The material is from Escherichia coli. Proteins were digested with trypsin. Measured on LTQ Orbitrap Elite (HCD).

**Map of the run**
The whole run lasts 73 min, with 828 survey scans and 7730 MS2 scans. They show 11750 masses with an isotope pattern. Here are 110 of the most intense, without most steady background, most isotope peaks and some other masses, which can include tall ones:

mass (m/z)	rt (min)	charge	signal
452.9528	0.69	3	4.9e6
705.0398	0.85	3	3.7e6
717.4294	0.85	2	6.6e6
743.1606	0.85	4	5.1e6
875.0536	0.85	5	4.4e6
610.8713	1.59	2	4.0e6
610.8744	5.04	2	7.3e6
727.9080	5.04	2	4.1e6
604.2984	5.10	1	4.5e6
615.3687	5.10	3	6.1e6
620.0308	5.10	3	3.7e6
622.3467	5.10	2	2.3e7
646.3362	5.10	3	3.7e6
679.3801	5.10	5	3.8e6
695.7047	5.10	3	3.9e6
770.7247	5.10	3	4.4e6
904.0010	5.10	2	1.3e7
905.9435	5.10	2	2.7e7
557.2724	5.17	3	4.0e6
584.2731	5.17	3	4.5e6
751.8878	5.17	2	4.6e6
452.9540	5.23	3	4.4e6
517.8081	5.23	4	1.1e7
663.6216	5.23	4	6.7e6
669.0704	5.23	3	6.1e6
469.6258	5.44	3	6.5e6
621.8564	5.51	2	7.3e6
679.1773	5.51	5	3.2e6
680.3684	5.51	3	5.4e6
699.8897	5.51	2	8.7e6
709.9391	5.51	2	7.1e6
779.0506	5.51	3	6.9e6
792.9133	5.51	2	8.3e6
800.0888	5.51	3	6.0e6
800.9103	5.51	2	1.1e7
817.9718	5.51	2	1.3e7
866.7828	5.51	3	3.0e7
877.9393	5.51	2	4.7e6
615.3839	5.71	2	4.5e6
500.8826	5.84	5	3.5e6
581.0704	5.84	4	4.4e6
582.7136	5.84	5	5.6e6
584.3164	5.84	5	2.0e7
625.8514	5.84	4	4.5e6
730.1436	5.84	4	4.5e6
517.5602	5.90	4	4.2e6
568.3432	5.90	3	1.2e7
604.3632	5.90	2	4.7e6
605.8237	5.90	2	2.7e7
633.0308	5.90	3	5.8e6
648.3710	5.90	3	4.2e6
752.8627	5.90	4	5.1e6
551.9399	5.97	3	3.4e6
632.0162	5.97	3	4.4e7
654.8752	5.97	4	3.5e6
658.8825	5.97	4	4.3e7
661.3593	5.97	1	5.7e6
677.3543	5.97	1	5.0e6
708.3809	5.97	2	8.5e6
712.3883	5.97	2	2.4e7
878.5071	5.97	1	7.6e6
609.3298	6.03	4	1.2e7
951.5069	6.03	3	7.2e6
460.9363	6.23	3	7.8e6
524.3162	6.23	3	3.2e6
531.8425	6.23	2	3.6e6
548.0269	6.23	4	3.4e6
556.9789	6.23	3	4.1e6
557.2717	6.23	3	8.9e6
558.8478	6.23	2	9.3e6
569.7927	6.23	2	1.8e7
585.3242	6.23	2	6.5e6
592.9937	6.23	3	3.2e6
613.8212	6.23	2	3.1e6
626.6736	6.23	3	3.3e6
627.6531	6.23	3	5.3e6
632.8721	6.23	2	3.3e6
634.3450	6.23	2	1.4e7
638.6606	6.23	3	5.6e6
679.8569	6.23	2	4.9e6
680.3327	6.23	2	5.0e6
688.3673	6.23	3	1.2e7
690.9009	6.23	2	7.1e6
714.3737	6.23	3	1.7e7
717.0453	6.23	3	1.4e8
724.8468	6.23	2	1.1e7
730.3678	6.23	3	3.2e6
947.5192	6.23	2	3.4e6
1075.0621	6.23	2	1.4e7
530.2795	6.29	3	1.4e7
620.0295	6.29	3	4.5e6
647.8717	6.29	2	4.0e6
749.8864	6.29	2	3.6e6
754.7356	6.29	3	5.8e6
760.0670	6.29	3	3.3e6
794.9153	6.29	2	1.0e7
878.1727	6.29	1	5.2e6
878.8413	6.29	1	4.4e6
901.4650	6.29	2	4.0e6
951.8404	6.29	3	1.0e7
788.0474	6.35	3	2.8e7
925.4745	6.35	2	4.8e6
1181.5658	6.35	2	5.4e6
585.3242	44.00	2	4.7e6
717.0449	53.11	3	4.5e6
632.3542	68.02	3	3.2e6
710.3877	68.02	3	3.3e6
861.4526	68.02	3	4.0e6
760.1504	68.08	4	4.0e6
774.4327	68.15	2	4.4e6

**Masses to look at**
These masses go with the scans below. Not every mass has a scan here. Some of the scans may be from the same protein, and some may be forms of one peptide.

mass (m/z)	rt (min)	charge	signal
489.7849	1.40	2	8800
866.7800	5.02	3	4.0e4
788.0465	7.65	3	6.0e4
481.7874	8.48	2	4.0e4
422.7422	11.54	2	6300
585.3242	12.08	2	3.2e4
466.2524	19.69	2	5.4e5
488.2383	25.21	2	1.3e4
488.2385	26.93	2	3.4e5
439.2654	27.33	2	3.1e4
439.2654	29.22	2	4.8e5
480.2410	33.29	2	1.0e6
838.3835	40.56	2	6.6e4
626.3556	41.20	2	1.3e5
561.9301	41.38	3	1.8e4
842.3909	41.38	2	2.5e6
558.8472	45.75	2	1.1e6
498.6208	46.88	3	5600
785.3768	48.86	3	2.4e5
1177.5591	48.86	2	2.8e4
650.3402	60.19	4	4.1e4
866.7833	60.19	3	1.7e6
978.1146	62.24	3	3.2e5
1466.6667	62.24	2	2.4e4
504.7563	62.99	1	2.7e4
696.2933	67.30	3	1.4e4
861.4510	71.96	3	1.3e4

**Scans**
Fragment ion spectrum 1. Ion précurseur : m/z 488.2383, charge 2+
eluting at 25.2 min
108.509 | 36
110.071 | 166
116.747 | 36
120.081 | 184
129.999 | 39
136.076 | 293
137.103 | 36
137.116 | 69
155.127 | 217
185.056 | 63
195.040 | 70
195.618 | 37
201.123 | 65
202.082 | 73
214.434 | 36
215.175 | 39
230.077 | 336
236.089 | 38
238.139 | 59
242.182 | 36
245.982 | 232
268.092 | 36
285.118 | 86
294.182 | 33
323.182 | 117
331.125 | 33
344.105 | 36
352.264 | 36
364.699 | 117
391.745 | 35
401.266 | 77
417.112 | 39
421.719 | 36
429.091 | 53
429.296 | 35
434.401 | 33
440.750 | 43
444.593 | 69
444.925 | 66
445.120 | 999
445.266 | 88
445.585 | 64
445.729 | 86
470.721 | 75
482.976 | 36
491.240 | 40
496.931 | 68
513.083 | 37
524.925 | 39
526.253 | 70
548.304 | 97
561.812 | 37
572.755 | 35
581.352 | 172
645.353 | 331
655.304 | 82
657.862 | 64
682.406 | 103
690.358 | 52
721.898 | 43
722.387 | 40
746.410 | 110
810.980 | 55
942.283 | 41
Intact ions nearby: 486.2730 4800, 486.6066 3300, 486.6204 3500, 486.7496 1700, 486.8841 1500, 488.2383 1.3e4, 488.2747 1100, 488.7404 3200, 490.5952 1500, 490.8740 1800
Putative IDs:
#1 DNTPM(ox)FVK(+8) [very strong, 99%]
Protein: Glyceraldehyde-3-phosphate dehydrogenase A (gapA, P0A9B4)
Peak labels: 120.081 = imm(F) | 137.116 = y1-H2O | 155.127 = y1 | 202.082 = a2 | 230.077 = b2 | 323.182 = y5²⁺ | 331.125 = b3 | 364.699 = y6-H2O²⁺ | 401.266 = y3 | 421.719 = y7-H2O²⁺ | 548.304 = y4 | 581.352 = y5-CH4SO | 645.353 = y5 | 682.406 = y6-CH4SO | 746.410 = y6

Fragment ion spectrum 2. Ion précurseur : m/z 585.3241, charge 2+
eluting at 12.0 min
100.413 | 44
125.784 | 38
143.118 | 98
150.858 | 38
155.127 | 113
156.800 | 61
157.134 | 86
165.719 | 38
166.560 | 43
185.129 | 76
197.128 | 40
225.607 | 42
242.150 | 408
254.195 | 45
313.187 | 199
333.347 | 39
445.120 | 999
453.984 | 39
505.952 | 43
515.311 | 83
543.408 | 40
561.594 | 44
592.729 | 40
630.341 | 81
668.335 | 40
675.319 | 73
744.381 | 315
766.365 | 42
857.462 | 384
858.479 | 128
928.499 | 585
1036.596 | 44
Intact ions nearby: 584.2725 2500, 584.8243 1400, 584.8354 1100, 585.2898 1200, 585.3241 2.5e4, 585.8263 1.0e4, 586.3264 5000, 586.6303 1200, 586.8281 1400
Putative IDs:
#1 AGIALNDNFVK(+8) [very strong, 99%]
Protein: Glyceraldehyde-3-phosphate dehydrogenase A (gapA, P0A9B4)
Peak labels: 155.127 = y1 | 157.134 = IA-CO internal | 185.129 = IA internal | 242.150 = b3 | 254.195 = y2 | 313.187 = b4 | 515.311 = y4 | 630.341 = y5 | 744.381 = y6 | 857.462 = y7 | 928.499 = y8

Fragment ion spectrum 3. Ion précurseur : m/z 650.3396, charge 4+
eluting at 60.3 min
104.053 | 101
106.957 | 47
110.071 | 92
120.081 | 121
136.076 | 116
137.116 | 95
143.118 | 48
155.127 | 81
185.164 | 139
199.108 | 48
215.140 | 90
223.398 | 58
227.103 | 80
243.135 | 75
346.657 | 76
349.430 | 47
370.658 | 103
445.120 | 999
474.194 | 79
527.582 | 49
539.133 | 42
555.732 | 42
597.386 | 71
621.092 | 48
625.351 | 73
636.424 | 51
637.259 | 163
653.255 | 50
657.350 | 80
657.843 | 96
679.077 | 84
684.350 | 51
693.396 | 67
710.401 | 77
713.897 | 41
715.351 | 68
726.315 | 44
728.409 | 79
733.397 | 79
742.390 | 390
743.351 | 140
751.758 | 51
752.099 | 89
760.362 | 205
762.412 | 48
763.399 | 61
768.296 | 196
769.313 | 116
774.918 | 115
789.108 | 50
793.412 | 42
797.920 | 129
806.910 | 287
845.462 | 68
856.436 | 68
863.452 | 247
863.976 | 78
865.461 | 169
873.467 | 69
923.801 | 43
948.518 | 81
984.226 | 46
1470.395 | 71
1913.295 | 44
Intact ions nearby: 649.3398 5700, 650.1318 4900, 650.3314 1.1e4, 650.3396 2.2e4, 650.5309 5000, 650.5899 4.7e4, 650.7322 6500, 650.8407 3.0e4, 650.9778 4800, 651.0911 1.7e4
Putative IDs:
#1 VINDNFGIIEGLM(ox)TTVHATTATQK(+8) [strong, 90%]
Protein: Glyceraldehyde-3-phosphate dehydrogenase A (gapA, P0A9B4)
Peak labels: 104.053 = imm(M) | 110.071 = imm(H) | 120.081 = imm(F) | 137.116 = y1-H2O | 155.127 = y1 | 185.164 = a2 | 710.401 = y7-H2O | 728.409 = y7 | 742.390 = y14²⁺ | 760.362 = b7 | 806.910 = y15²⁺ | 856.436 = b8-NH3 | 863.452 = y16²⁺ | 865.461 = y8 | 948.518 = y18²⁺

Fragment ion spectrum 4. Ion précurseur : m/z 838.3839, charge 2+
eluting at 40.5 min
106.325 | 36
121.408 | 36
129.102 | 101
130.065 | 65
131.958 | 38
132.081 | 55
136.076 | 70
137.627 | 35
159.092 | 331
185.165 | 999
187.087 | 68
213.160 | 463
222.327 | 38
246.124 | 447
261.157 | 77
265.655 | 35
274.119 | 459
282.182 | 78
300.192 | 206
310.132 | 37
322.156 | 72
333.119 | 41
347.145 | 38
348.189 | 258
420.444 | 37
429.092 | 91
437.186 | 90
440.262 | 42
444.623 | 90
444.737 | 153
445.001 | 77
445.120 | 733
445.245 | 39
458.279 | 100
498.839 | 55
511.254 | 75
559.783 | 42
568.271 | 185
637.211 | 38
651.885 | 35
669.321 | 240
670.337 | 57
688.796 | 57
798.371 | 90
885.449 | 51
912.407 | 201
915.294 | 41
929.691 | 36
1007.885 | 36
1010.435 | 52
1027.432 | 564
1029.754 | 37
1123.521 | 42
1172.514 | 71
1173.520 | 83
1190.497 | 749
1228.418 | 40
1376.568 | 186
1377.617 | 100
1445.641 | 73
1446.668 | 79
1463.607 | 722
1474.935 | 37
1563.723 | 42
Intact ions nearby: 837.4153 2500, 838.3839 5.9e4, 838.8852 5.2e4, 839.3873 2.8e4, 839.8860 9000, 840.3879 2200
Putative IDs:
#1 LVSWYDNETGYSNK [very strong, 99%]
Protein: Glyceraldehyde-3-phosphate dehydrogenase A (gapA, P0A9B4)
Peak labels: 129.102 = y1-H2O | 136.076 = imm(Y) | 159.092 = imm(W) | 185.165 = a2 | 213.160 = b2 | 246.124 = SW-CO internal | 261.157 = y2 | 274.119 = SW internal | 282.182 = b3-H2O | 300.192 = b3 | 348.189 = y3 | 511.254 = y4 | 568.271 = y5 | 669.321 = y6 | 688.796 = y11²⁺ | 798.371 = y7 | 912.407 = y8 | 1027.432 = y9 | 1190.497 = y10 | 1376.568 = y11 | 1463.607 = y12

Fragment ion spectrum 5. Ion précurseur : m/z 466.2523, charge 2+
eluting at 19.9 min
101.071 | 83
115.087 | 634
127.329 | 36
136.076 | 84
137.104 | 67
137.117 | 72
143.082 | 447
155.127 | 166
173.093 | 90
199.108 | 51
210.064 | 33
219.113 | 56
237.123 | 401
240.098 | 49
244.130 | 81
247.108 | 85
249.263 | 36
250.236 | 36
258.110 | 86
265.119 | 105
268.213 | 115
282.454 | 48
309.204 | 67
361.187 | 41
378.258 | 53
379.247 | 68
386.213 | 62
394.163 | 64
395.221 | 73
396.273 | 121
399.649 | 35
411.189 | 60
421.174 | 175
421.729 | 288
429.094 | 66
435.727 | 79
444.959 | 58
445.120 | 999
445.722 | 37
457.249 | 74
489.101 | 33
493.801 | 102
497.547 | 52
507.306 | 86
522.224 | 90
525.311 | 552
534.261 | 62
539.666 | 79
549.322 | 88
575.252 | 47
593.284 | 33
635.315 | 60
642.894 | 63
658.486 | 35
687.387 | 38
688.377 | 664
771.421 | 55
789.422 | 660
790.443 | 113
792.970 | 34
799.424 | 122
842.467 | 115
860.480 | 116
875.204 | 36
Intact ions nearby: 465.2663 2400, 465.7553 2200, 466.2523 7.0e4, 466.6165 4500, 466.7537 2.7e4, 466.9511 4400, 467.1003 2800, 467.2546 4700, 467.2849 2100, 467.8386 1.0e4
Putative IDs:
#1 AATYEQIK(+8) [very strong, 99%]
Protein: Glyceraldehyde-3-phosphate dehydrogenase A (gapA, P0A9B4)
Peak labels: 101.071 = imm(Q) | 115.087 = a2 | 136.076 = imm(Y) | 137.117 = y1-H2O | 143.082 = b2 | 155.127 = y1 | 173.093 = AT internal | 237.123 = TY-CO internal | 240.098 = EQ-H2O internal | 244.130 = b3 | 247.108 = TY-H2O internal | 258.110 = EQ internal | 265.119 = TY internal | 268.213 = y2 | 378.258 = y3-H2O | 379.247 = y3-NH3 | 386.213 = y6-H2O²⁺ | 394.163 = TYE internal | 395.221 = y6²⁺ | 396.273 = y3 | 421.174 = YEQ internal | 421.729 = y7-H2O²⁺ | 457.249 = prec-H2O²⁺ | 507.306 = y4-H2O | 522.224 = TYEQ internal | 525.311 = y4 | 534.261 = YEQI internal | 688.377 = y5 | 771.421 = y6-H2O | 789.422 = y6

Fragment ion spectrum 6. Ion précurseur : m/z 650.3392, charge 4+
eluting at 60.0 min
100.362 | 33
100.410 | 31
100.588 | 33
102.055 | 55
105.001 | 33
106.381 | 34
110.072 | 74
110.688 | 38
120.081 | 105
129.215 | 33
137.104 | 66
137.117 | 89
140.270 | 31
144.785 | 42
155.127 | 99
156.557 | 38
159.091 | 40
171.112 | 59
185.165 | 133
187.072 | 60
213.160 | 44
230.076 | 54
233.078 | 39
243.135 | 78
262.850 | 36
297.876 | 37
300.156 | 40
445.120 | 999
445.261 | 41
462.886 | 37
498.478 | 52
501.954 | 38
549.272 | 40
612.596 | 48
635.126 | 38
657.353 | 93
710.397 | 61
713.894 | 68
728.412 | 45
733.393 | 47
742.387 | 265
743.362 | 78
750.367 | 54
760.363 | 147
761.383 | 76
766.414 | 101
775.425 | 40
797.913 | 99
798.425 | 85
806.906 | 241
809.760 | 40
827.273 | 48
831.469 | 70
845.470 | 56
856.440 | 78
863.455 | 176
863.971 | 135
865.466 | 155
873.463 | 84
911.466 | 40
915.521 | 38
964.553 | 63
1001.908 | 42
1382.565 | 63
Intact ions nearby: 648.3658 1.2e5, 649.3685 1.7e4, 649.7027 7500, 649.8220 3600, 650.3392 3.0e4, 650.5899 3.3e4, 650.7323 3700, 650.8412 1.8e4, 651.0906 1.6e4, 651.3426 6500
The same precursor as scan 3 and at about the same time. The peaks in common include that scan's b7, y1, y7, y8, y14²⁺, y15²⁺ and y16²⁺.
Putative IDs:
#1 VINDNFGIIEGLM(ox)TTVHATTATQK(+8) [strong, 90%]
Protein: Glyceraldehyde-3-phosphate dehydrogenase A (gapA, P0A9B4)
Peak labels: 102.055 = imm(E) | 110.072 = imm(H) | 120.081 = imm(F) | 137.117 = y1-H2O | 155.127 = y1 | 185.165 = a2 | 213.160 = b2 | 300.156 = IEG internal | 657.353 = y6 | 710.397 = y7-H2O | 728.412 = y7 | 733.393 = y14-H2O²⁺ | 742.387 = y14²⁺ | 760.363 = b7 | 797.913 = y15-H2O²⁺ | 806.906 = y15²⁺ | 863.455 = y16²⁺ | 865.466 = y8 | 873.463 = b8 | 911.466 = y17-NH3²⁺

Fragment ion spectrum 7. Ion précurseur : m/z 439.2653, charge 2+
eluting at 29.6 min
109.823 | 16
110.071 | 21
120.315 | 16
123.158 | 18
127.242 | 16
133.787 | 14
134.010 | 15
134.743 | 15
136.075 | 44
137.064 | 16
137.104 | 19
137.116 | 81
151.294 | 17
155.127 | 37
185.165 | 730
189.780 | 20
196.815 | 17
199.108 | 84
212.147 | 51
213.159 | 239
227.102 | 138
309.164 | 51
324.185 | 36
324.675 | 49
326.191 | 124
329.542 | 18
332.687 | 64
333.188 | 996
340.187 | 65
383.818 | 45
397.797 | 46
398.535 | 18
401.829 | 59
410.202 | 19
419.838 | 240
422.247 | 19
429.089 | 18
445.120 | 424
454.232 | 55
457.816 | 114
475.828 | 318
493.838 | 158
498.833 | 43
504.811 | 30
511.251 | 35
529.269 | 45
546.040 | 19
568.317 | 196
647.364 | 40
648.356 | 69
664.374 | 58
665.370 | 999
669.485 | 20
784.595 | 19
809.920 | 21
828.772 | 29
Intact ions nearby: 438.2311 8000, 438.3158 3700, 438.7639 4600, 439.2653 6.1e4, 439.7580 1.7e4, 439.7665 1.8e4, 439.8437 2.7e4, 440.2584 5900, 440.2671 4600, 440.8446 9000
Putative IDs:
#1 VLPELNGK(+8) [very strong, 99%]
Protein: Glyceraldehyde-3-phosphate dehydrogenase A (gapA, P0A9B4)
Peak labels: 137.116 = y1-H2O | 155.127 = y1 | 185.165 = a2 | 199.108 = PE-CO internal | 212.147 = y2 | 213.159 = b2 | 227.102 = PE internal | 309.164 = y3-NH3 | 324.185 = y6-H2O²⁺ | 324.675 = y6-NH3²⁺ | 326.191 = y3 | 333.188 = y6²⁺ | 340.187 = LPE internal | 422.247 = y4-NH3 | 454.232 = PELN internal | 511.251 = PELNG internal | 568.317 = y5 | 647.364 = y6-H2O | 665.370 = y6

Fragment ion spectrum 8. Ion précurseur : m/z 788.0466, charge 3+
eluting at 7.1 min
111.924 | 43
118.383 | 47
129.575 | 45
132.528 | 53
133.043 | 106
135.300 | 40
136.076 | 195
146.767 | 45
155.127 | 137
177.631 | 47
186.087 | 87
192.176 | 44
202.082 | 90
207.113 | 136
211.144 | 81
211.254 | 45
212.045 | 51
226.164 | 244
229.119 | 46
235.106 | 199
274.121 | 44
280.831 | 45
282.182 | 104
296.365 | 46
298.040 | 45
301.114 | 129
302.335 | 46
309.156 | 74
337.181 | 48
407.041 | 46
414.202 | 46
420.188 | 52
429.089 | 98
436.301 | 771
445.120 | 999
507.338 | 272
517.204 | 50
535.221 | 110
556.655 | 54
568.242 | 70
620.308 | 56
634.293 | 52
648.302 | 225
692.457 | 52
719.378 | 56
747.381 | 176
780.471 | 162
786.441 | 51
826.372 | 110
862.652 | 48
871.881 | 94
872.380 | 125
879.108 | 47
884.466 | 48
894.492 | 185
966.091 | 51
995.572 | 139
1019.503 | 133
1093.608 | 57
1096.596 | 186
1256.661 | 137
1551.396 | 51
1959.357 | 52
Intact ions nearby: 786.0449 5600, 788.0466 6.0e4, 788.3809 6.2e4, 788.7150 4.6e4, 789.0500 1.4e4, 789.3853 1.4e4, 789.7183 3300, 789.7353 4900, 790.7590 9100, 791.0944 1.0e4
Putative IDs:
#1 YAGQDIVSNASC(cam)TTNC(cam)LAPLAK(+8) [very strong, 99%]
Protein: Glyceraldehyde-3-phosphate dehydrogenase A (gapA, P0A9B4)
Peak labels: 133.043 = imm(C(cam)) | 136.076 = imm(Y) | 155.127 = y1 | 186.087 = GQ internal | 202.082 = SN internal | 207.113 = a2 | 211.144 = PL internal | 226.164 = y2 | 229.119 = DI internal | 235.106 = b2 | 274.121 = b3-H2O | 282.182 = LAP internal | 301.114 = GQD internal | 414.202 = GQDI internal | 420.188 = b4 | 436.301 = y4 | 507.338 = y5 | 517.204 = b5-H2O | 535.221 = b5 | 620.308 = y11-NH3²⁺ | 648.302 = b6 | 719.378 = a7 | 747.381 = b7 | 894.492 = y8 | 1096.596 = y10

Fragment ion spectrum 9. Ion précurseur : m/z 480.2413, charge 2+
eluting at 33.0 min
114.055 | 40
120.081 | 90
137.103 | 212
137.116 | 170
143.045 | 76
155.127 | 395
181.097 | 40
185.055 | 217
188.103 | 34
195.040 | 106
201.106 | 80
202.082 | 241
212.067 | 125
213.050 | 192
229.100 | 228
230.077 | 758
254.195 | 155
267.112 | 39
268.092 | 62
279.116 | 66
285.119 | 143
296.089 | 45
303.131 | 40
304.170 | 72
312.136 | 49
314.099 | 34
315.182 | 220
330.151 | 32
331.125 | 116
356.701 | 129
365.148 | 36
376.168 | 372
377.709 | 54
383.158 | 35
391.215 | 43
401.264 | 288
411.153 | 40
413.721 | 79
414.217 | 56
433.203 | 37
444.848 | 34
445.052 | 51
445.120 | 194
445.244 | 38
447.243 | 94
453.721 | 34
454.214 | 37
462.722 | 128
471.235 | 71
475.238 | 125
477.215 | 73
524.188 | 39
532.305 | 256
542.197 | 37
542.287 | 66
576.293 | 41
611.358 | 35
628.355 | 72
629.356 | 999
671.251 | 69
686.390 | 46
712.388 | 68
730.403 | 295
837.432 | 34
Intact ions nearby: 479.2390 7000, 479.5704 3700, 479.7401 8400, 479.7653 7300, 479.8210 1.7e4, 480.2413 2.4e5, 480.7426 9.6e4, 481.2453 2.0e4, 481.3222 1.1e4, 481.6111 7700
Against scan 1, this peptide measures about 15.99 Da lighter. The peaks in common include that scan's b2, b3, y1 and y3. Moved by the same mass, divided by the ion's charge: scan 1's y4 to 532.305, y5 to 629.356, y5²⁺ to 315.182, y6 to 730.403.
Putative IDs:
#1 DNTPMFVK(+8) [very strong, 99%]
Protein: Glyceraldehyde-3-phosphate dehydrogenase A (gapA, P0A9B4)
Peak labels: 120.081 = imm(F) | 137.116 = y1-H2O | 155.127 = y1 | 201.106 = PM-CO internal | 202.082 = a2 | 212.067 = b2-H2O | 213.050 = b2-NH3 | 229.100 = PM internal | 230.077 = b2 | 254.195 = y2 | 279.116 = MF internal | 303.131 = a3 | 312.136 = TPM-H2O internal | 314.099 = b3-NH3 | 315.182 = y5²⁺ | 330.151 = TPM internal | 331.125 = b3 | 356.701 = y6-H2O²⁺ | 376.168 = PMF internal | 401.264 = y3 | 411.153 = b4-NH3 | 413.721 = y7-H2O²⁺ | 414.217 = y7-NH3²⁺ | 471.235 = prec-H2O²⁺ | 475.238 = PMFV internal | 477.215 = TPMF internal | 532.305 = y4 | 542.197 = b5-NH3 | 629.356 = y5 | 712.388 = y6-H2O | 730.403 = y6

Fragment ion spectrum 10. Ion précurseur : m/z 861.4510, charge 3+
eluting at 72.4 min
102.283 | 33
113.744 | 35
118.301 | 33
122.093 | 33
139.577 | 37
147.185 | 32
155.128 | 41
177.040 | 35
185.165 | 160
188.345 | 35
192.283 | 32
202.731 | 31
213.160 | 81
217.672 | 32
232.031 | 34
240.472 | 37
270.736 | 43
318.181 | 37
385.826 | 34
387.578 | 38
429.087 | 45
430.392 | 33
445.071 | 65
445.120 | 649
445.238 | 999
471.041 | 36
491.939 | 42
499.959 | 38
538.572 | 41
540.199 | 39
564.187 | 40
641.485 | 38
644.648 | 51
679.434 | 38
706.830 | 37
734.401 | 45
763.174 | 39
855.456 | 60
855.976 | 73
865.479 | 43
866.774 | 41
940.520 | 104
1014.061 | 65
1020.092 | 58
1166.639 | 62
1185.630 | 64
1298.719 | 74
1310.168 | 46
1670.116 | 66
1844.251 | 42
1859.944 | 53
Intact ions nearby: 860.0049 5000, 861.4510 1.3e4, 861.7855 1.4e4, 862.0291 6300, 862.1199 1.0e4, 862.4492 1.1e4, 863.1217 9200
Relative to scan 6, the neutral mass is about 16.00 Da lighter. The peaks in common include that scan's b2, y1 and y8. Shifted by that mass, divided by the ion's charge: that scan's y14²⁺ to 734.401, y16²⁺ to 855.456.
Putative IDs:
#1 VINDNFGIIEGLMTTVHATTATQK(+8) [strong, 90%]
Protein: Glyceraldehyde-3-phosphate dehydrogenase A (gapA, P0A9B4)
Peak labels: 155.128 = y1 | 185.165 = a2 | 213.160 = b2 | 734.401 = y14²⁺ | 855.456 = y16²⁺ | 865.479 = y8 | 940.520 = y18²⁺ | 1014.061 = y19²⁺ | 1166.639 = y11 | 1185.630 = y22²⁺

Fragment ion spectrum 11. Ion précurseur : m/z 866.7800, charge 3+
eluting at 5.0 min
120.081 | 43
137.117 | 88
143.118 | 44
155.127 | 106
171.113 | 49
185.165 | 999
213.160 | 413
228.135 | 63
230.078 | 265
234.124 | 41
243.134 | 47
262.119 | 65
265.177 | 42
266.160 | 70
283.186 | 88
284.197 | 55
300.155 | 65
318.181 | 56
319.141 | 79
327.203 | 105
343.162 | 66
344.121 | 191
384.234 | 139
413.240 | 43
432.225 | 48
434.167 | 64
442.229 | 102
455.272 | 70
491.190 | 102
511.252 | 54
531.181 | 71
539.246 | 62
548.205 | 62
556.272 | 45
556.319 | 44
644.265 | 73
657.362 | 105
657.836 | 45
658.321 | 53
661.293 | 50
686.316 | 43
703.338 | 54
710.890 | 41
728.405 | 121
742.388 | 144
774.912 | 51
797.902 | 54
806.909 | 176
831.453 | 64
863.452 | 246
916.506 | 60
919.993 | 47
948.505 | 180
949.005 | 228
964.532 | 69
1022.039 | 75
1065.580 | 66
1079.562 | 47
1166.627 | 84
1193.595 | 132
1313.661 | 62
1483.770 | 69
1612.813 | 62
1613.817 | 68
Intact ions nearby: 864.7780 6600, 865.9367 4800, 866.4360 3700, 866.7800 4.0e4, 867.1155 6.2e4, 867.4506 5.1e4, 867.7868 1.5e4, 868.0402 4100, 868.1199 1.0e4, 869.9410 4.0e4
The same neutral mass as scan 6, at another charge, but 55 min earlier. The peaks in common include that scan's b2, y1, y6, y7, y14²⁺, y15²⁺ and y16²⁺.
Putative IDs:
#1 VINDNFGIIEGLM(ox)TTVHATTATQK(+8) [very strong, 99%]
Protein: Glyceraldehyde-3-phosphate dehydrogenase A (gapA, P0A9B4)
Peak labels: 120.081 = imm(F) | 137.117 = y1-H2O | 143.118 = GI-CO internal | 155.127 = y1 | 171.113 = GI internal | 185.165 = a2 | 213.160 = b2 | 228.135 = IN internal | 230.078 = ND internal | 234.124 = NF-CO internal | 243.134 = IE internal | 262.119 = NF internal | 265.177 = y2-H2O | 266.160 = y2-NH3 | 283.186 = y2 | 284.197 = GII internal | 300.155 = IEG internal | 318.181 = FGI internal | 319.141 = NFG internal | 327.203 = b3 | 343.162 = IND internal | 344.121 = NDN internal | 384.234 = y3 | 413.240 = GIIE internal | 432.225 = NFGI internal | 434.167 = DNFG internal | 442.229 = b4 | 455.272 = y4 | 491.190 = NDNF internal | 539.246 = b5-NH3 | 556.272 = b5 | 556.319 = y5 | 657.362 = y6 | 686.316 = b6-NH3 | 703.338 = b6 | 728.405 = y7 | 742.388 = y14²⁺ | 774.912 = y15-CH4SO²⁺ | 797.902 = y15-H2O²⁺ | 806.909 = y15²⁺ | 831.453 = y16-CH4SO²⁺ | 863.452 = y16²⁺ | 916.506 = y18-CH4SO²⁺ | 919.993 = y17²⁺ | 948.505 = y18²⁺ | 949.005 = y18²⁺ 13C | 964.532 = y9 | 1022.039 = y19²⁺ | 1065.580 = y10 | 1166.627 = y11 | 1193.595 = y22²⁺ | 1313.661 = y12 | 1483.770 = y14 | 1612.813 = y15 | 1613.817 = y15 13C

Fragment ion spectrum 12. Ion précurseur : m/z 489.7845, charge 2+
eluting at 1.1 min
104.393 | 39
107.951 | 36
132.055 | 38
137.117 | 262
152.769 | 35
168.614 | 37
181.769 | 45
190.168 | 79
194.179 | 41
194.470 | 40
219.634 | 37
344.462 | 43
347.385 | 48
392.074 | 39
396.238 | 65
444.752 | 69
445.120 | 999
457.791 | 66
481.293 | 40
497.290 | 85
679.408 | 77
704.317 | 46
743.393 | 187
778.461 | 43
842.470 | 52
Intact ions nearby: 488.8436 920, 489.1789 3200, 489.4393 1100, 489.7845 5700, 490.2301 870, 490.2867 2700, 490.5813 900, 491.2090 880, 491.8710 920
Putative IDs:
#1 K(+8)VVM(ox)TGPSK(+8) [moderate, 65%]
Protein: Glyceraldehyde-3-phosphate dehydrogenase A (gapA, P0A9B4), if the peptide is right
Peak labels: 137.117 = y1-H2O | 396.238 = y4 | 497.290 = y5 | 743.393 = y7

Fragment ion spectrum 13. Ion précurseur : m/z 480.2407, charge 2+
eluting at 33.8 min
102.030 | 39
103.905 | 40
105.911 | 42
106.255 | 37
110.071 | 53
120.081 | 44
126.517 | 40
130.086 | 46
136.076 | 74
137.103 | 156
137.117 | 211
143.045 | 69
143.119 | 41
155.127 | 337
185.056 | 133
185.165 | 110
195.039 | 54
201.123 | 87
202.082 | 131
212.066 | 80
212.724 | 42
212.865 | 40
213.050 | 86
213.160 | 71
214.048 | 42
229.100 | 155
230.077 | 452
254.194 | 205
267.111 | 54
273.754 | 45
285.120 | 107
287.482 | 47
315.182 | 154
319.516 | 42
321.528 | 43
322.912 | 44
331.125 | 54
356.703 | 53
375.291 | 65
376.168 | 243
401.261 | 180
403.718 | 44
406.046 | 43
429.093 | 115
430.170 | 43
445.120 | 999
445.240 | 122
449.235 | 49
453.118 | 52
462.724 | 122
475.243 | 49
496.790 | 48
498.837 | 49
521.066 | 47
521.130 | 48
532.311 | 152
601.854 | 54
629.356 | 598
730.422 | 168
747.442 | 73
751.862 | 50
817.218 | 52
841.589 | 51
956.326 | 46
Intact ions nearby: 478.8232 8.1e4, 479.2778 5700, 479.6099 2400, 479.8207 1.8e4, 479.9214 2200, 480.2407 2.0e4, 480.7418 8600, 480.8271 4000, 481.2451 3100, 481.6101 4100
The same precursor as scan 9. Recurring here: scan 9's b2, b3, y1, y2, y3, y5 and y5²⁺.
Putative IDs:
#1 DNTPMFVK(+8) [very strong, 99%]
Protein: Glyceraldehyde-3-phosphate dehydrogenase A (gapA, P0A9B4)
Peak labels: 120.081 = imm(F) | 137.117 = y1-H2O | 155.127 = y1 | 202.082 = a2 | 212.066 = b2-H2O | 213.050 = b2-NH3 | 230.077 = b2 | 254.194 = y2 | 315.182 = y5²⁺ | 331.125 = b3 | 356.703 = y6-H2O²⁺ | 376.168 = PMF internal | 401.261 = y3 | 629.356 = y5

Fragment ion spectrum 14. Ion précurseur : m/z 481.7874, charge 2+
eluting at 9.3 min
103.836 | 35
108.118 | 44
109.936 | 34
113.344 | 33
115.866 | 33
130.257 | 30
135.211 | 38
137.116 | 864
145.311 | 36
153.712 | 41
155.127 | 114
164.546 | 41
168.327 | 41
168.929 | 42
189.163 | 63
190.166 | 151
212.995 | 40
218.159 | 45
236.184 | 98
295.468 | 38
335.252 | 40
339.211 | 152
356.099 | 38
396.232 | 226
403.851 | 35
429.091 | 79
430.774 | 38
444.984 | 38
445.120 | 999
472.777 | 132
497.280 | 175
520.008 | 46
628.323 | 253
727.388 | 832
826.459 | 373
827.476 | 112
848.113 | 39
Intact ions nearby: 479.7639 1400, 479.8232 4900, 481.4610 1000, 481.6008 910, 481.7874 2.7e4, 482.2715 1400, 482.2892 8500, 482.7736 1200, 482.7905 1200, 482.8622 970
Putative IDs:
#1 K(+8)VVMTGPSK(+8) [very strong, 99%]
Protein: Glyceraldehyde-3-phosphate dehydrogenase A (gapA, P0A9B4)
Peak labels: 137.116 = y1-H2O | 155.127 = y1 | 236.184 = b2 | 335.252 = b3 | 339.211 = y3 | 396.232 = y4 | 472.777 = prec-H2O²⁺ | 497.280 = y5 | 628.323 = y6 | 727.388 = y7 | 826.459 = y8

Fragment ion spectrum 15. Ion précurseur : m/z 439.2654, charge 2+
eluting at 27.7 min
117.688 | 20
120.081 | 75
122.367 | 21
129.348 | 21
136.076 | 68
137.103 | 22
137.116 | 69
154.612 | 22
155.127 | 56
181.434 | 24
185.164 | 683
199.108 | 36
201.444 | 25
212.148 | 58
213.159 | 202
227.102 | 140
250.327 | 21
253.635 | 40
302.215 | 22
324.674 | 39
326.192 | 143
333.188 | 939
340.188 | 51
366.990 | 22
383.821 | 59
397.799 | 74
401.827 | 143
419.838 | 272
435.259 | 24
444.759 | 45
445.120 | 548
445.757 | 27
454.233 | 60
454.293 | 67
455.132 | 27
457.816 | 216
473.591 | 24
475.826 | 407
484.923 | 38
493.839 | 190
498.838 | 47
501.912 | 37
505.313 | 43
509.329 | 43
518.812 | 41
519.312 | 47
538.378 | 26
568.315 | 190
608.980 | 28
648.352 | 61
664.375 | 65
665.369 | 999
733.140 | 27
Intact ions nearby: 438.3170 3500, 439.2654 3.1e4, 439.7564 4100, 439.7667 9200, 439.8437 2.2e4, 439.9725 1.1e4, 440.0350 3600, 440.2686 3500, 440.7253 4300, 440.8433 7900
The same precursor as scan 7, but 2 min earlier. The peaks in common include scan 7's b2, y1, y2, y3, y5, y6 and y6²⁺.
Putative IDs:
#1 VLPELNGK(+8) [very strong, 98%]
Protein: Glyceraldehyde-3-phosphate dehydrogenase A (gapA, P0A9B4)
Peak labels: 137.116 = y1-H2O | 155.127 = y1 | 185.164 = a2 | 199.108 = PE-CO internal | 212.148 = y2 | 213.159 = b2 | 227.102 = PE internal | 324.674 = y6-NH3²⁺ | 326.192 = y3 | 333.188 = y6²⁺ | 340.188 = LPE internal | 568.315 = y5 | 665.369 = y6

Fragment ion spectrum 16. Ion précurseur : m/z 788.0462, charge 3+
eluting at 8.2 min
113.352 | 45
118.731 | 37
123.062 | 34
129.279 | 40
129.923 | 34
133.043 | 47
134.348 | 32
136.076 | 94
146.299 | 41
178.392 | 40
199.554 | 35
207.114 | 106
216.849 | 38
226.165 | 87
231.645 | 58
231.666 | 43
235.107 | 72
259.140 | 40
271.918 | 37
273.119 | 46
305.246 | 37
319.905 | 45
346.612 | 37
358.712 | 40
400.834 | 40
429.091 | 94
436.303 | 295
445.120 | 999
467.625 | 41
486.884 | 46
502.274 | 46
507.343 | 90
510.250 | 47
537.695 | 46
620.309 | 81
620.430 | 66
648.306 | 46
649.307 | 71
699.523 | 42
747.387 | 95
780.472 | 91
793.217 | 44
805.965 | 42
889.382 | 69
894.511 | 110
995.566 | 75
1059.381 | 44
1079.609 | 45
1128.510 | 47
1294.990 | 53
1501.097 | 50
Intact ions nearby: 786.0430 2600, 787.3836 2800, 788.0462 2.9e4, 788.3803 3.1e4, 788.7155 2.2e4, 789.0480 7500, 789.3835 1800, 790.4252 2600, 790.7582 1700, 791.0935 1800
The same precursor as scan 8. Shared peaks include scan 8's b2, b6, b7, y2, y4, y5 and y8.
Putative IDs:
#1 YAGQDIVSNASC(cam)TTNC(cam)LAPLAK(+8) [strong, 90%]
Protein: Glyceraldehyde-3-phosphate dehydrogenase A (gapA, P0A9B4)
Peak labels: 133.043 = imm(C(cam)) | 136.076 = imm(Y) | 207.114 = a2 | 226.165 = y2 | 235.107 = b2 | 436.303 = y4 | 507.343 = y5 | 620.309 = y11-NH3²⁺ | 620.430 = y6 | 648.306 = b6 | 747.387 = b7 | 780.472 = y7 | 894.511 = y8 | 995.566 = y9

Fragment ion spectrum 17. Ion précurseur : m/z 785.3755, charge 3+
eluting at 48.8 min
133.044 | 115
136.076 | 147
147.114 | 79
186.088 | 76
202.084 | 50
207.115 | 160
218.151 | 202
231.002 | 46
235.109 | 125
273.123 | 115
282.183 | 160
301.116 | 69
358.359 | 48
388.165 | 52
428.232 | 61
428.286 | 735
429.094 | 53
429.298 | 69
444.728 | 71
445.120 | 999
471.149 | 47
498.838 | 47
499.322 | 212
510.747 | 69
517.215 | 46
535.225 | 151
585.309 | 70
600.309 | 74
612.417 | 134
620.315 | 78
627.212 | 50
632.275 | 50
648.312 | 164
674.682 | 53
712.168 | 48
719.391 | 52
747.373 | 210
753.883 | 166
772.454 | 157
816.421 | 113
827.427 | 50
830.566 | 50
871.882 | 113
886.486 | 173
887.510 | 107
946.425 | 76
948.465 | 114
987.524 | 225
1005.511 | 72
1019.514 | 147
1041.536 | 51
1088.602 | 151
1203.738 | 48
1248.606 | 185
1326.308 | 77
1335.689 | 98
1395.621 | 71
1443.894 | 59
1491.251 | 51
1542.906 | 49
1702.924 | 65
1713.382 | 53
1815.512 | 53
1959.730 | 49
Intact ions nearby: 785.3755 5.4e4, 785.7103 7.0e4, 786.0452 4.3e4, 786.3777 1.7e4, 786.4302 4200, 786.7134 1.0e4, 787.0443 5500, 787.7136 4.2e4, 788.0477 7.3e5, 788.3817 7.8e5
Compared with scan 16, the neutral mass is about 8.01 Da lighter. The peaks in common include that scan's b2, b6 and b7. Moved by the same mass: that scan's y2 to 218.151, y4 to 428.286, y5 to 499.322, y6 to 612.417, y7 to 772.454.
Putative IDs:
#1 YAGQDIVSNASC(cam)TTNC(cam)LAPLAK [very strong, 99%]
Protein: Glyceraldehyde-3-phosphate dehydrogenase A (gapA, P0A9B4)
Peak labels: 133.044 = imm(C(cam)) | 136.076 = imm(Y) | 147.114 = y1 | 207.115 = a2 | 218.151 = y2 | 235.109 = b2 | 273.123 = SNA internal | 282.183 = LAP internal | 301.116 = GQD internal | 388.165 = NC(cam)L internal | 428.286 = y4 | 499.322 = y5 | 517.215 = b5-H2O | 535.225 = b5 | 612.417 = y6 | 648.312 = b6 | 747.373 = b7 | 772.454 = y7 | 886.486 = y8 | 948.465 = b9 | 987.524 = y9 | 1088.602 = y10 | 1248.606 = y11

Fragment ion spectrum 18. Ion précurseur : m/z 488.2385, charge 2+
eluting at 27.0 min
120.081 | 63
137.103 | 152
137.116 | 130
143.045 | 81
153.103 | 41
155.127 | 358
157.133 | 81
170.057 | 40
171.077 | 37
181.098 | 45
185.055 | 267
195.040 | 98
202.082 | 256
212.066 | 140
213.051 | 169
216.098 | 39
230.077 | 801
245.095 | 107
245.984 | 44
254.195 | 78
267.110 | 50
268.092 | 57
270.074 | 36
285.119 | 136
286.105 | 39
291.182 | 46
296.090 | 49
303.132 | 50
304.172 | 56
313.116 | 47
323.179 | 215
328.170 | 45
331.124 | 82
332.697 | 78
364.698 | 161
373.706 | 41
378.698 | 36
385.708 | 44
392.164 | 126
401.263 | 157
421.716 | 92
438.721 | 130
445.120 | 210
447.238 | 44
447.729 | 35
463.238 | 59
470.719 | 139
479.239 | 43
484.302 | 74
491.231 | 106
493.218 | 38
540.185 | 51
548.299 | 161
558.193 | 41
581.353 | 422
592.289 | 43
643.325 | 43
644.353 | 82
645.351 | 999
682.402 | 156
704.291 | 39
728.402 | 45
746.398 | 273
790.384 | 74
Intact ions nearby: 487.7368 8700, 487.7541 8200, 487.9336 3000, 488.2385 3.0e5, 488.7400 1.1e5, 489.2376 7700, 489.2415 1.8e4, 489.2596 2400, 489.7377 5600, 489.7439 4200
Same precursor as scan 1, but 2 min later. Recurring here: scan 1's b2, b3, y1, y3, y4, y5, y5²⁺ and y6.
Putative IDs:
#1 DNTPM(ox)FVK(+8) [very strong, 99%]
Protein: Glyceraldehyde-3-phosphate dehydrogenase A (gapA, P0A9B4)
Peak labels: 120.081 = imm(F) | 137.116 = y1-H2O | 155.127 = y1 | 202.082 = a2 | 212.066 = b2-H2O | 213.051 = b2-NH3 | 216.098 = NT internal | 230.077 = b2 | 245.095 = PM(ox) internal | 254.195 = y2 | 291.182 = y5-CH4SO²⁺ | 303.132 = a3 | 313.116 = b3-H2O | 323.179 = y5²⁺ | 331.124 = b3 | 364.698 = y6-H2O²⁺ | 373.706 = y6²⁺ | 392.164 = PM(ox)F internal | 401.263 = y3 | 421.716 = y7-H2O²⁺ | 484.302 = y4-CH4SO | 491.231 = PM(ox)FV internal | 548.299 = y4 | 581.353 = y5-CH4SO | 645.351 = y5 | 682.402 = y6-CH4SO | 746.398 = y6

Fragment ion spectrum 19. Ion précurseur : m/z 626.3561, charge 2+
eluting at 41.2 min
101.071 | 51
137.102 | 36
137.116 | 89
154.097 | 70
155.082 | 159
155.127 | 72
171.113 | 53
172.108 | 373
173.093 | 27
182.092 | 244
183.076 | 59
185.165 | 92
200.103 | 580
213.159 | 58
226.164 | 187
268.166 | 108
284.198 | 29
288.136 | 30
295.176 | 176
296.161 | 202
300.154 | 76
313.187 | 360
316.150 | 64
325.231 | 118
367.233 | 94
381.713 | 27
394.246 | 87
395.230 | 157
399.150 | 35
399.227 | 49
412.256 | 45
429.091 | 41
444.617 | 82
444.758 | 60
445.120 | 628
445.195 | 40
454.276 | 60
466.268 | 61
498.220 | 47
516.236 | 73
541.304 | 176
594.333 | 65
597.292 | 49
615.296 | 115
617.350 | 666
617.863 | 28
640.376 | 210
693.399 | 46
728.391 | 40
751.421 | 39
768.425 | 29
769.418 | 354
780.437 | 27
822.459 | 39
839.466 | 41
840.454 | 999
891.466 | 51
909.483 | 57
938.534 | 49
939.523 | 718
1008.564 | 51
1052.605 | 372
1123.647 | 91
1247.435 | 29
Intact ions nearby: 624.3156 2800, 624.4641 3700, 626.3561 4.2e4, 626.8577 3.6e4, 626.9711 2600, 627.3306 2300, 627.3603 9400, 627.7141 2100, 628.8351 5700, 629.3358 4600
Putative IDs:
#1 QAIVAEVSEVAK(+8) [very strong, 99%]
Protein: Large ribosomal subunit protein uL10 (rplJ, P0A7J5)
Peak labels: 101.071 = a1 | 137.116 = y1-H2O | 155.127 = y1 | 171.113 = VA internal | 172.108 = a2 | 182.092 = b2-H2O | 183.076 = b2-NH3 | 185.165 = IV-CO internal | 200.103 = b2 | 213.159 = IV internal | 226.164 = y2 | 284.198 = AIV internal | 295.176 = b3-H2O | 296.161 = b3-NH3 | 300.154 = VAE internal | 313.187 = b3 | 316.150 = EVS internal | 325.231 = y3 | 394.246 = b4-H2O | 395.230 = b4-NH3 | 399.227 = VAEV internal | 412.256 = b4 | 445.195 = EVSE internal | 454.276 = y4 | 466.268 = b5-NH3 | 541.304 = y5 | 617.350 = prec-H2O²⁺ | 640.376 = y6 | 693.399 = b7-H2O | 769.418 = y7 | 840.454 = y8 | 939.523 = y9 | 1052.605 = y10 | 1123.647 = y11

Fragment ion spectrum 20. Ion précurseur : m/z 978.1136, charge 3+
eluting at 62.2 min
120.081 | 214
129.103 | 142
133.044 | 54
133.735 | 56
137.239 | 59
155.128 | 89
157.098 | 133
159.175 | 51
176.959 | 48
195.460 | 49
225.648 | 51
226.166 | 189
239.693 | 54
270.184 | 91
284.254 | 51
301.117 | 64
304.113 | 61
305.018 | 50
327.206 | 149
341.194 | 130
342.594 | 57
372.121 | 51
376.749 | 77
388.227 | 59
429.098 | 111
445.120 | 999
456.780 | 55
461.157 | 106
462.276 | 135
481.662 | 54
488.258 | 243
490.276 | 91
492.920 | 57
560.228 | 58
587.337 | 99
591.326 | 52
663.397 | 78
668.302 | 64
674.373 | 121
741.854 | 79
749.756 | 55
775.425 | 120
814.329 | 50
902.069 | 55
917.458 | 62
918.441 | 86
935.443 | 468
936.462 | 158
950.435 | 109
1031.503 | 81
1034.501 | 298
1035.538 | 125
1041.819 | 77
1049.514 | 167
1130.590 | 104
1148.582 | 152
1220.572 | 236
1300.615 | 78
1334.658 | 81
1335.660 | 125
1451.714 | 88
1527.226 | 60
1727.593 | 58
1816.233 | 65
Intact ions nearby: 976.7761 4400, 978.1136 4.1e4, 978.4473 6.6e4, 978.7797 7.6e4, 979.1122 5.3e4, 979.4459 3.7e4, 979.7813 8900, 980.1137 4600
Putative IDs:
#1 GVLGYTEDDVVSTDFNGEVC(cam)TSVFDAK(+8) [very strong, 99%]
Protein: Glyceraldehyde-3-phosphate dehydrogenase A (gapA, P0A9B4)
Peak labels: 120.081 = imm(F) | 129.103 = a2 | 133.044 = imm(C(cam)) | 155.128 = y1 | 157.098 = b2 | 226.166 = y2 | 270.184 = b3 | 301.117 = NGE internal | 327.206 = b4 | 341.194 = y3 | 461.157 = TEDD internal | 462.276 = a5 | 488.258 = y4 | 490.276 = b5 | 587.337 = y5 | 591.326 = b6 | 674.373 = y6 | 775.425 = y7 | 935.443 = y8 | 950.435 = b9 | 1034.501 = y9 | 1220.572 = y11

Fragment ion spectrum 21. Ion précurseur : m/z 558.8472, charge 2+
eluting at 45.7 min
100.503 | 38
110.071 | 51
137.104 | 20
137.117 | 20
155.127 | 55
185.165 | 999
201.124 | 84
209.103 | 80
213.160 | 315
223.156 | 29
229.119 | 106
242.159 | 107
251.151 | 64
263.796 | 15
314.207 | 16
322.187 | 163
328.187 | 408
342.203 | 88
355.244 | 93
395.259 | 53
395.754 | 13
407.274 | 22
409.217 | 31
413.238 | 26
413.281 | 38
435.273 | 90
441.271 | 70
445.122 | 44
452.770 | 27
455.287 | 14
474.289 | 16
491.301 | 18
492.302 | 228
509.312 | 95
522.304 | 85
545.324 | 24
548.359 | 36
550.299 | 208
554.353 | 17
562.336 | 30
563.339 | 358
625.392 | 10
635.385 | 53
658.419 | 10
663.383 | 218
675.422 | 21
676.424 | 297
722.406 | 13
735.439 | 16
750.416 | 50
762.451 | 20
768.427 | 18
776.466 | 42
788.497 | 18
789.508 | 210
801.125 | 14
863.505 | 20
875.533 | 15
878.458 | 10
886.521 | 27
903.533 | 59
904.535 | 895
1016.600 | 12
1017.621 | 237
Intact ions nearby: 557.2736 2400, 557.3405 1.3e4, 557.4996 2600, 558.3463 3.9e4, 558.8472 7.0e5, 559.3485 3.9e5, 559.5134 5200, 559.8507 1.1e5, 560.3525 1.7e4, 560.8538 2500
Putative IDs:
#1 VLDLIAHISK(+8) [very strong, 99%]
Protein: Glyceraldehyde-3-phosphate dehydrogenase A (gapA, P0A9B4)
Peak labels: 110.071 = imm(H) | 137.117 = y1-H2O | 155.127 = y1 | 185.165 = a2 | 201.124 = IS internal | 209.103 = AH internal | 213.160 = b2 | 223.156 = HI-CO internal | 229.119 = LD internal | 242.159 = y2 | 251.151 = HI internal | 322.187 = IAH internal | 328.187 = b3 | 342.203 = LDL internal | 355.244 = y3 | 395.259 = y7²⁺ | 409.217 = AHIS internal | 413.238 = DLIA internal | 435.273 = LIAH internal | 441.271 = b4 | 452.770 = y8²⁺ | 455.287 = LDLI internal | 474.289 = y4-H2O | 492.302 = y4 | 509.312 = y9²⁺ | 545.324 = y5-H2O | 554.353 = b5 | 563.339 = y5 | 625.392 = b6 | 658.419 = y6-H2O | 676.424 = y6 | 762.451 = b7 | 789.508 = y7 | 875.533 = b8 | 886.521 = y8-H2O | 904.535 = y8 | 1017.621 = y9

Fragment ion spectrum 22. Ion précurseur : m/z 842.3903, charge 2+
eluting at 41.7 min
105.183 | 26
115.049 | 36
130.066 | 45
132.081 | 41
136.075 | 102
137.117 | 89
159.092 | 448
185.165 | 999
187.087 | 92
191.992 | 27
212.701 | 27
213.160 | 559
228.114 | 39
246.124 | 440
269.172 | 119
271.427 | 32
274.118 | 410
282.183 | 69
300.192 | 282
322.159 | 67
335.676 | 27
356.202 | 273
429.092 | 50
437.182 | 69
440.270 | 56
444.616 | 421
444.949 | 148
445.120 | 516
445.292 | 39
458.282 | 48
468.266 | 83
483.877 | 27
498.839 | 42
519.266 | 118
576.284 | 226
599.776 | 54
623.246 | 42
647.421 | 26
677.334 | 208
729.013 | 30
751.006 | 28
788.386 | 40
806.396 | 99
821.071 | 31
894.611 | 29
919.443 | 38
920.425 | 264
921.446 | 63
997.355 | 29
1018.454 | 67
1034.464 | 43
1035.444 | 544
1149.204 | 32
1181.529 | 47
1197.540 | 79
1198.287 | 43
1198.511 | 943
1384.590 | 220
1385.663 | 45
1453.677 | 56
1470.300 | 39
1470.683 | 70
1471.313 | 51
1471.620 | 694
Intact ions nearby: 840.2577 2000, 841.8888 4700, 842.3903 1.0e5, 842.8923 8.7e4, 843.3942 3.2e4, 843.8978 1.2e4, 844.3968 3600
Against scan 4, this peptide measures about 8.01 Da heavier. Shared peaks include scan 4's b2 and b3. Shifted by that mass: that scan's y2 to 269.172, y3 to 356.202, y4 to 519.266, y5 to 576.284, y6 to 677.334.
Putative IDs:
#1 LVSWYDNETGYSNK(+8) [very strong, 99%]
Protein: Glyceraldehyde-3-phosphate dehydrogenase A (gapA, P0A9B4)
Peak labels: 136.075 = imm(Y) | 137.117 = y1-H2O | 159.092 = imm(W) | 185.165 = a2 | 213.160 = b2 | 246.124 = SW-CO internal | 269.172 = y2 | 274.118 = SW internal | 282.183 = b3-H2O | 300.192 = b3 | 356.202 = y3 | 437.182 = SWY internal | 519.266 = y4 | 576.284 = y5 | 677.334 = y6 | 920.425 = y8 | 1035.444 = y9 | 1198.511 = y10 | 1384.590 = y11 | 1471.620 = y12

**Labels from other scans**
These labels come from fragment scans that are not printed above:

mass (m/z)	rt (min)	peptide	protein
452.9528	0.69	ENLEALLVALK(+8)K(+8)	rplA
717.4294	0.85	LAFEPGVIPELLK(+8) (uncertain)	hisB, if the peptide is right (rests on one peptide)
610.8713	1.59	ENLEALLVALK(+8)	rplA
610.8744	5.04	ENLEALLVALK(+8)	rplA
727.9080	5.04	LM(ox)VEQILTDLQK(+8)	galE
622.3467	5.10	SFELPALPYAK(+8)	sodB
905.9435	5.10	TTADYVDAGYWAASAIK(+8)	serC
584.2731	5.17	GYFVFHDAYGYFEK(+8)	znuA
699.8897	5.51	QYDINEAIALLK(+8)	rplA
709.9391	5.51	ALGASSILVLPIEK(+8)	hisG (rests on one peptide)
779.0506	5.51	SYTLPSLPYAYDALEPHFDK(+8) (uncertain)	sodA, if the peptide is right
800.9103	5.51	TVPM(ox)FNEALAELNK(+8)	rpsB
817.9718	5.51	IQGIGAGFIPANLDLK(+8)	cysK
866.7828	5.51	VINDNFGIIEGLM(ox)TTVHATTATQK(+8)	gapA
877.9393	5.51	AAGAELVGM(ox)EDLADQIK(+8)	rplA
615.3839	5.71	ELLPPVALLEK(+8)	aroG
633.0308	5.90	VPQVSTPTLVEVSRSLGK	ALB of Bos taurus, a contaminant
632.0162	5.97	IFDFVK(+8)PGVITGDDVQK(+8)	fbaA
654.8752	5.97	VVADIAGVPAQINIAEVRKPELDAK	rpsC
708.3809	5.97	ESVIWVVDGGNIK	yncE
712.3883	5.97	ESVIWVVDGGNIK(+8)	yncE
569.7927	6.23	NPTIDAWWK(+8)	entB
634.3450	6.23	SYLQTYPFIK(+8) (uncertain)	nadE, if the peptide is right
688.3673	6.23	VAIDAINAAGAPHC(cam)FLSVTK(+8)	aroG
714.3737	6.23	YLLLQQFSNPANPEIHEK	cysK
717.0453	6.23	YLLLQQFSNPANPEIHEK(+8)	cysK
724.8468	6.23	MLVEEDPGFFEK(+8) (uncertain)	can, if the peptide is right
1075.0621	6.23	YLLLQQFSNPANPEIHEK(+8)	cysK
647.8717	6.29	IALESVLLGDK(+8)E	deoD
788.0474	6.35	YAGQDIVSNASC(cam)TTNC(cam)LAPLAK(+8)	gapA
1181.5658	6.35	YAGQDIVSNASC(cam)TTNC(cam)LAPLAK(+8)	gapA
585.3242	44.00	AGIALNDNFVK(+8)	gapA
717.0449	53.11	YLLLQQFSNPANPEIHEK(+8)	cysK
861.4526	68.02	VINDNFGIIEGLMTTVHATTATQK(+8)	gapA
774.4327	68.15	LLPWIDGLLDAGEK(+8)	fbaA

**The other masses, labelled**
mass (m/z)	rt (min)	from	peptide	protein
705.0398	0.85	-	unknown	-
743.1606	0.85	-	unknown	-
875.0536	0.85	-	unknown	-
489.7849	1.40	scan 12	K(+8)VVM(ox)TGPSK(+8) (uncertain)	gapA, if the peptide is right
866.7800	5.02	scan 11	VINDNFGIIEGLM(ox)TTVHATTATQK(+8)	gapA
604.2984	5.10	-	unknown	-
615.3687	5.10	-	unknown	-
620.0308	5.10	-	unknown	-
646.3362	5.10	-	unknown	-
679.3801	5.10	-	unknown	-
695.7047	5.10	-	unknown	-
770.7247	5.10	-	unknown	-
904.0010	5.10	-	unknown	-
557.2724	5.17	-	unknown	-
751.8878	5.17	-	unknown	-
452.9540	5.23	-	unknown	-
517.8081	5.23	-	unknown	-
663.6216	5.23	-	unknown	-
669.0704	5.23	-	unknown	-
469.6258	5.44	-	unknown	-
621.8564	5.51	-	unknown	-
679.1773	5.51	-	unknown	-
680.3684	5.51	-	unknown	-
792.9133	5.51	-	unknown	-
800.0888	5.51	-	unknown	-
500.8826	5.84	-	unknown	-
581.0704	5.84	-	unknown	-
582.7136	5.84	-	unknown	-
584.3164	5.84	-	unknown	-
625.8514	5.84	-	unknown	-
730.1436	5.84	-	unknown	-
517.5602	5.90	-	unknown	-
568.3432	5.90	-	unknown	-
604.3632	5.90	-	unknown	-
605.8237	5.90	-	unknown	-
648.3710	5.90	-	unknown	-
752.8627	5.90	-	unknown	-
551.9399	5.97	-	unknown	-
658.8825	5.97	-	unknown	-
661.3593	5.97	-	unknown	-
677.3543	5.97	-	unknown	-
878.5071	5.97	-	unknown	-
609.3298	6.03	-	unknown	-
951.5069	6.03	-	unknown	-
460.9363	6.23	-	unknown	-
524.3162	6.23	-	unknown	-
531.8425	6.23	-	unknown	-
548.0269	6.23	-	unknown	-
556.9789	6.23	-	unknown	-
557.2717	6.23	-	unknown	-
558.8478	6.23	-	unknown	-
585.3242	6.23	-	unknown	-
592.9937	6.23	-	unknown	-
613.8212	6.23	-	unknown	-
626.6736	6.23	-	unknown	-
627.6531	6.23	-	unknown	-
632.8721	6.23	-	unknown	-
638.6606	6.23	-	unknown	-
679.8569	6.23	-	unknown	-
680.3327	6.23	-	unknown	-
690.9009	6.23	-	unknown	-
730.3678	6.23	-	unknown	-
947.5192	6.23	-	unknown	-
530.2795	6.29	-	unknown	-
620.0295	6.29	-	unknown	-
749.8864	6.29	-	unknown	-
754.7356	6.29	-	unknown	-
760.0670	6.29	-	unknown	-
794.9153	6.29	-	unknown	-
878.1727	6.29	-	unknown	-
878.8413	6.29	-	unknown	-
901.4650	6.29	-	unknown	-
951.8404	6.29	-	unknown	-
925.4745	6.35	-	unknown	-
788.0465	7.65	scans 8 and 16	YAGQDIVSNASC(cam)TTNC(cam)LAPLAK(+8)	gapA
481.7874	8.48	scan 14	K(+8)VVMTGPSK(+8)	gapA
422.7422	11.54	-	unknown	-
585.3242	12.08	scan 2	AGIALNDNFVK(+8)	gapA
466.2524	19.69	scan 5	AATYEQIK(+8)	gapA
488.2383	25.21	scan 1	DNTPM(ox)FVK(+8)	gapA
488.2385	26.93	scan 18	DNTPM(ox)FVK(+8)	gapA
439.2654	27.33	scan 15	VLPELNGK(+8)	gapA
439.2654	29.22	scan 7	VLPELNGK(+8)	gapA
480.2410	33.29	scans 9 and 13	DNTPMFVK(+8)	gapA
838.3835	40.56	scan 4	LVSWYDNETGYSNK	gapA
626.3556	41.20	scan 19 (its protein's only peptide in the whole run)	QAIVAEVSEVAK(+8)	rplJ (rests on one peptide)
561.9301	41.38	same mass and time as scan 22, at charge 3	LVSWYDNETGYSNK(+8)	gapA
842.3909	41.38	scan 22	LVSWYDNETGYSNK(+8)	gapA
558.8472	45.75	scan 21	VLDLIAHISK(+8)	gapA
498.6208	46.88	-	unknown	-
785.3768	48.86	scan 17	YAGQDIVSNASC(cam)TTNC(cam)LAPLAK	gapA
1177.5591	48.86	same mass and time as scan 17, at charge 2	YAGQDIVSNASC(cam)TTNC(cam)LAPLAK	gapA
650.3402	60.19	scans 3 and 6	VINDNFGIIEGLM(ox)TTVHATTATQK(+8)	gapA
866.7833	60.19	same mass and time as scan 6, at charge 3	VINDNFGIIEGLM(ox)TTVHATTATQK(+8)	gapA
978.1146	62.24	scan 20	GVLGYTEDDVVSTDFNGEVC(cam)TSVFDAK(+8)	gapA
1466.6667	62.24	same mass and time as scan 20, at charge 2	GVLGYTEDDVVSTDFNGEVC(cam)TSVFDAK(+8)	gapA
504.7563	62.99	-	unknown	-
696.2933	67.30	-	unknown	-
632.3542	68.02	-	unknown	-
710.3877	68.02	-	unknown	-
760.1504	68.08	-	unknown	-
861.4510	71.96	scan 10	VINDNFGIIEGLMTTVHATTATQK(+8)	gapA

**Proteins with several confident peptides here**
- Scans 1, 2, 3, 4, 5, 6, 7, 8, 9, 10, 11, 13, 14, 15, 16, 17, 18, 20, 21 and 22: 10 peptides of Glyceraldehyde-3-phosphate dehydrogenase A (gapA, P0A9B4). These scans cover residues 116-132, 139-184, 218-225, 250-257 and 270-331 of its 331 residues. Scan 12 may belong here too.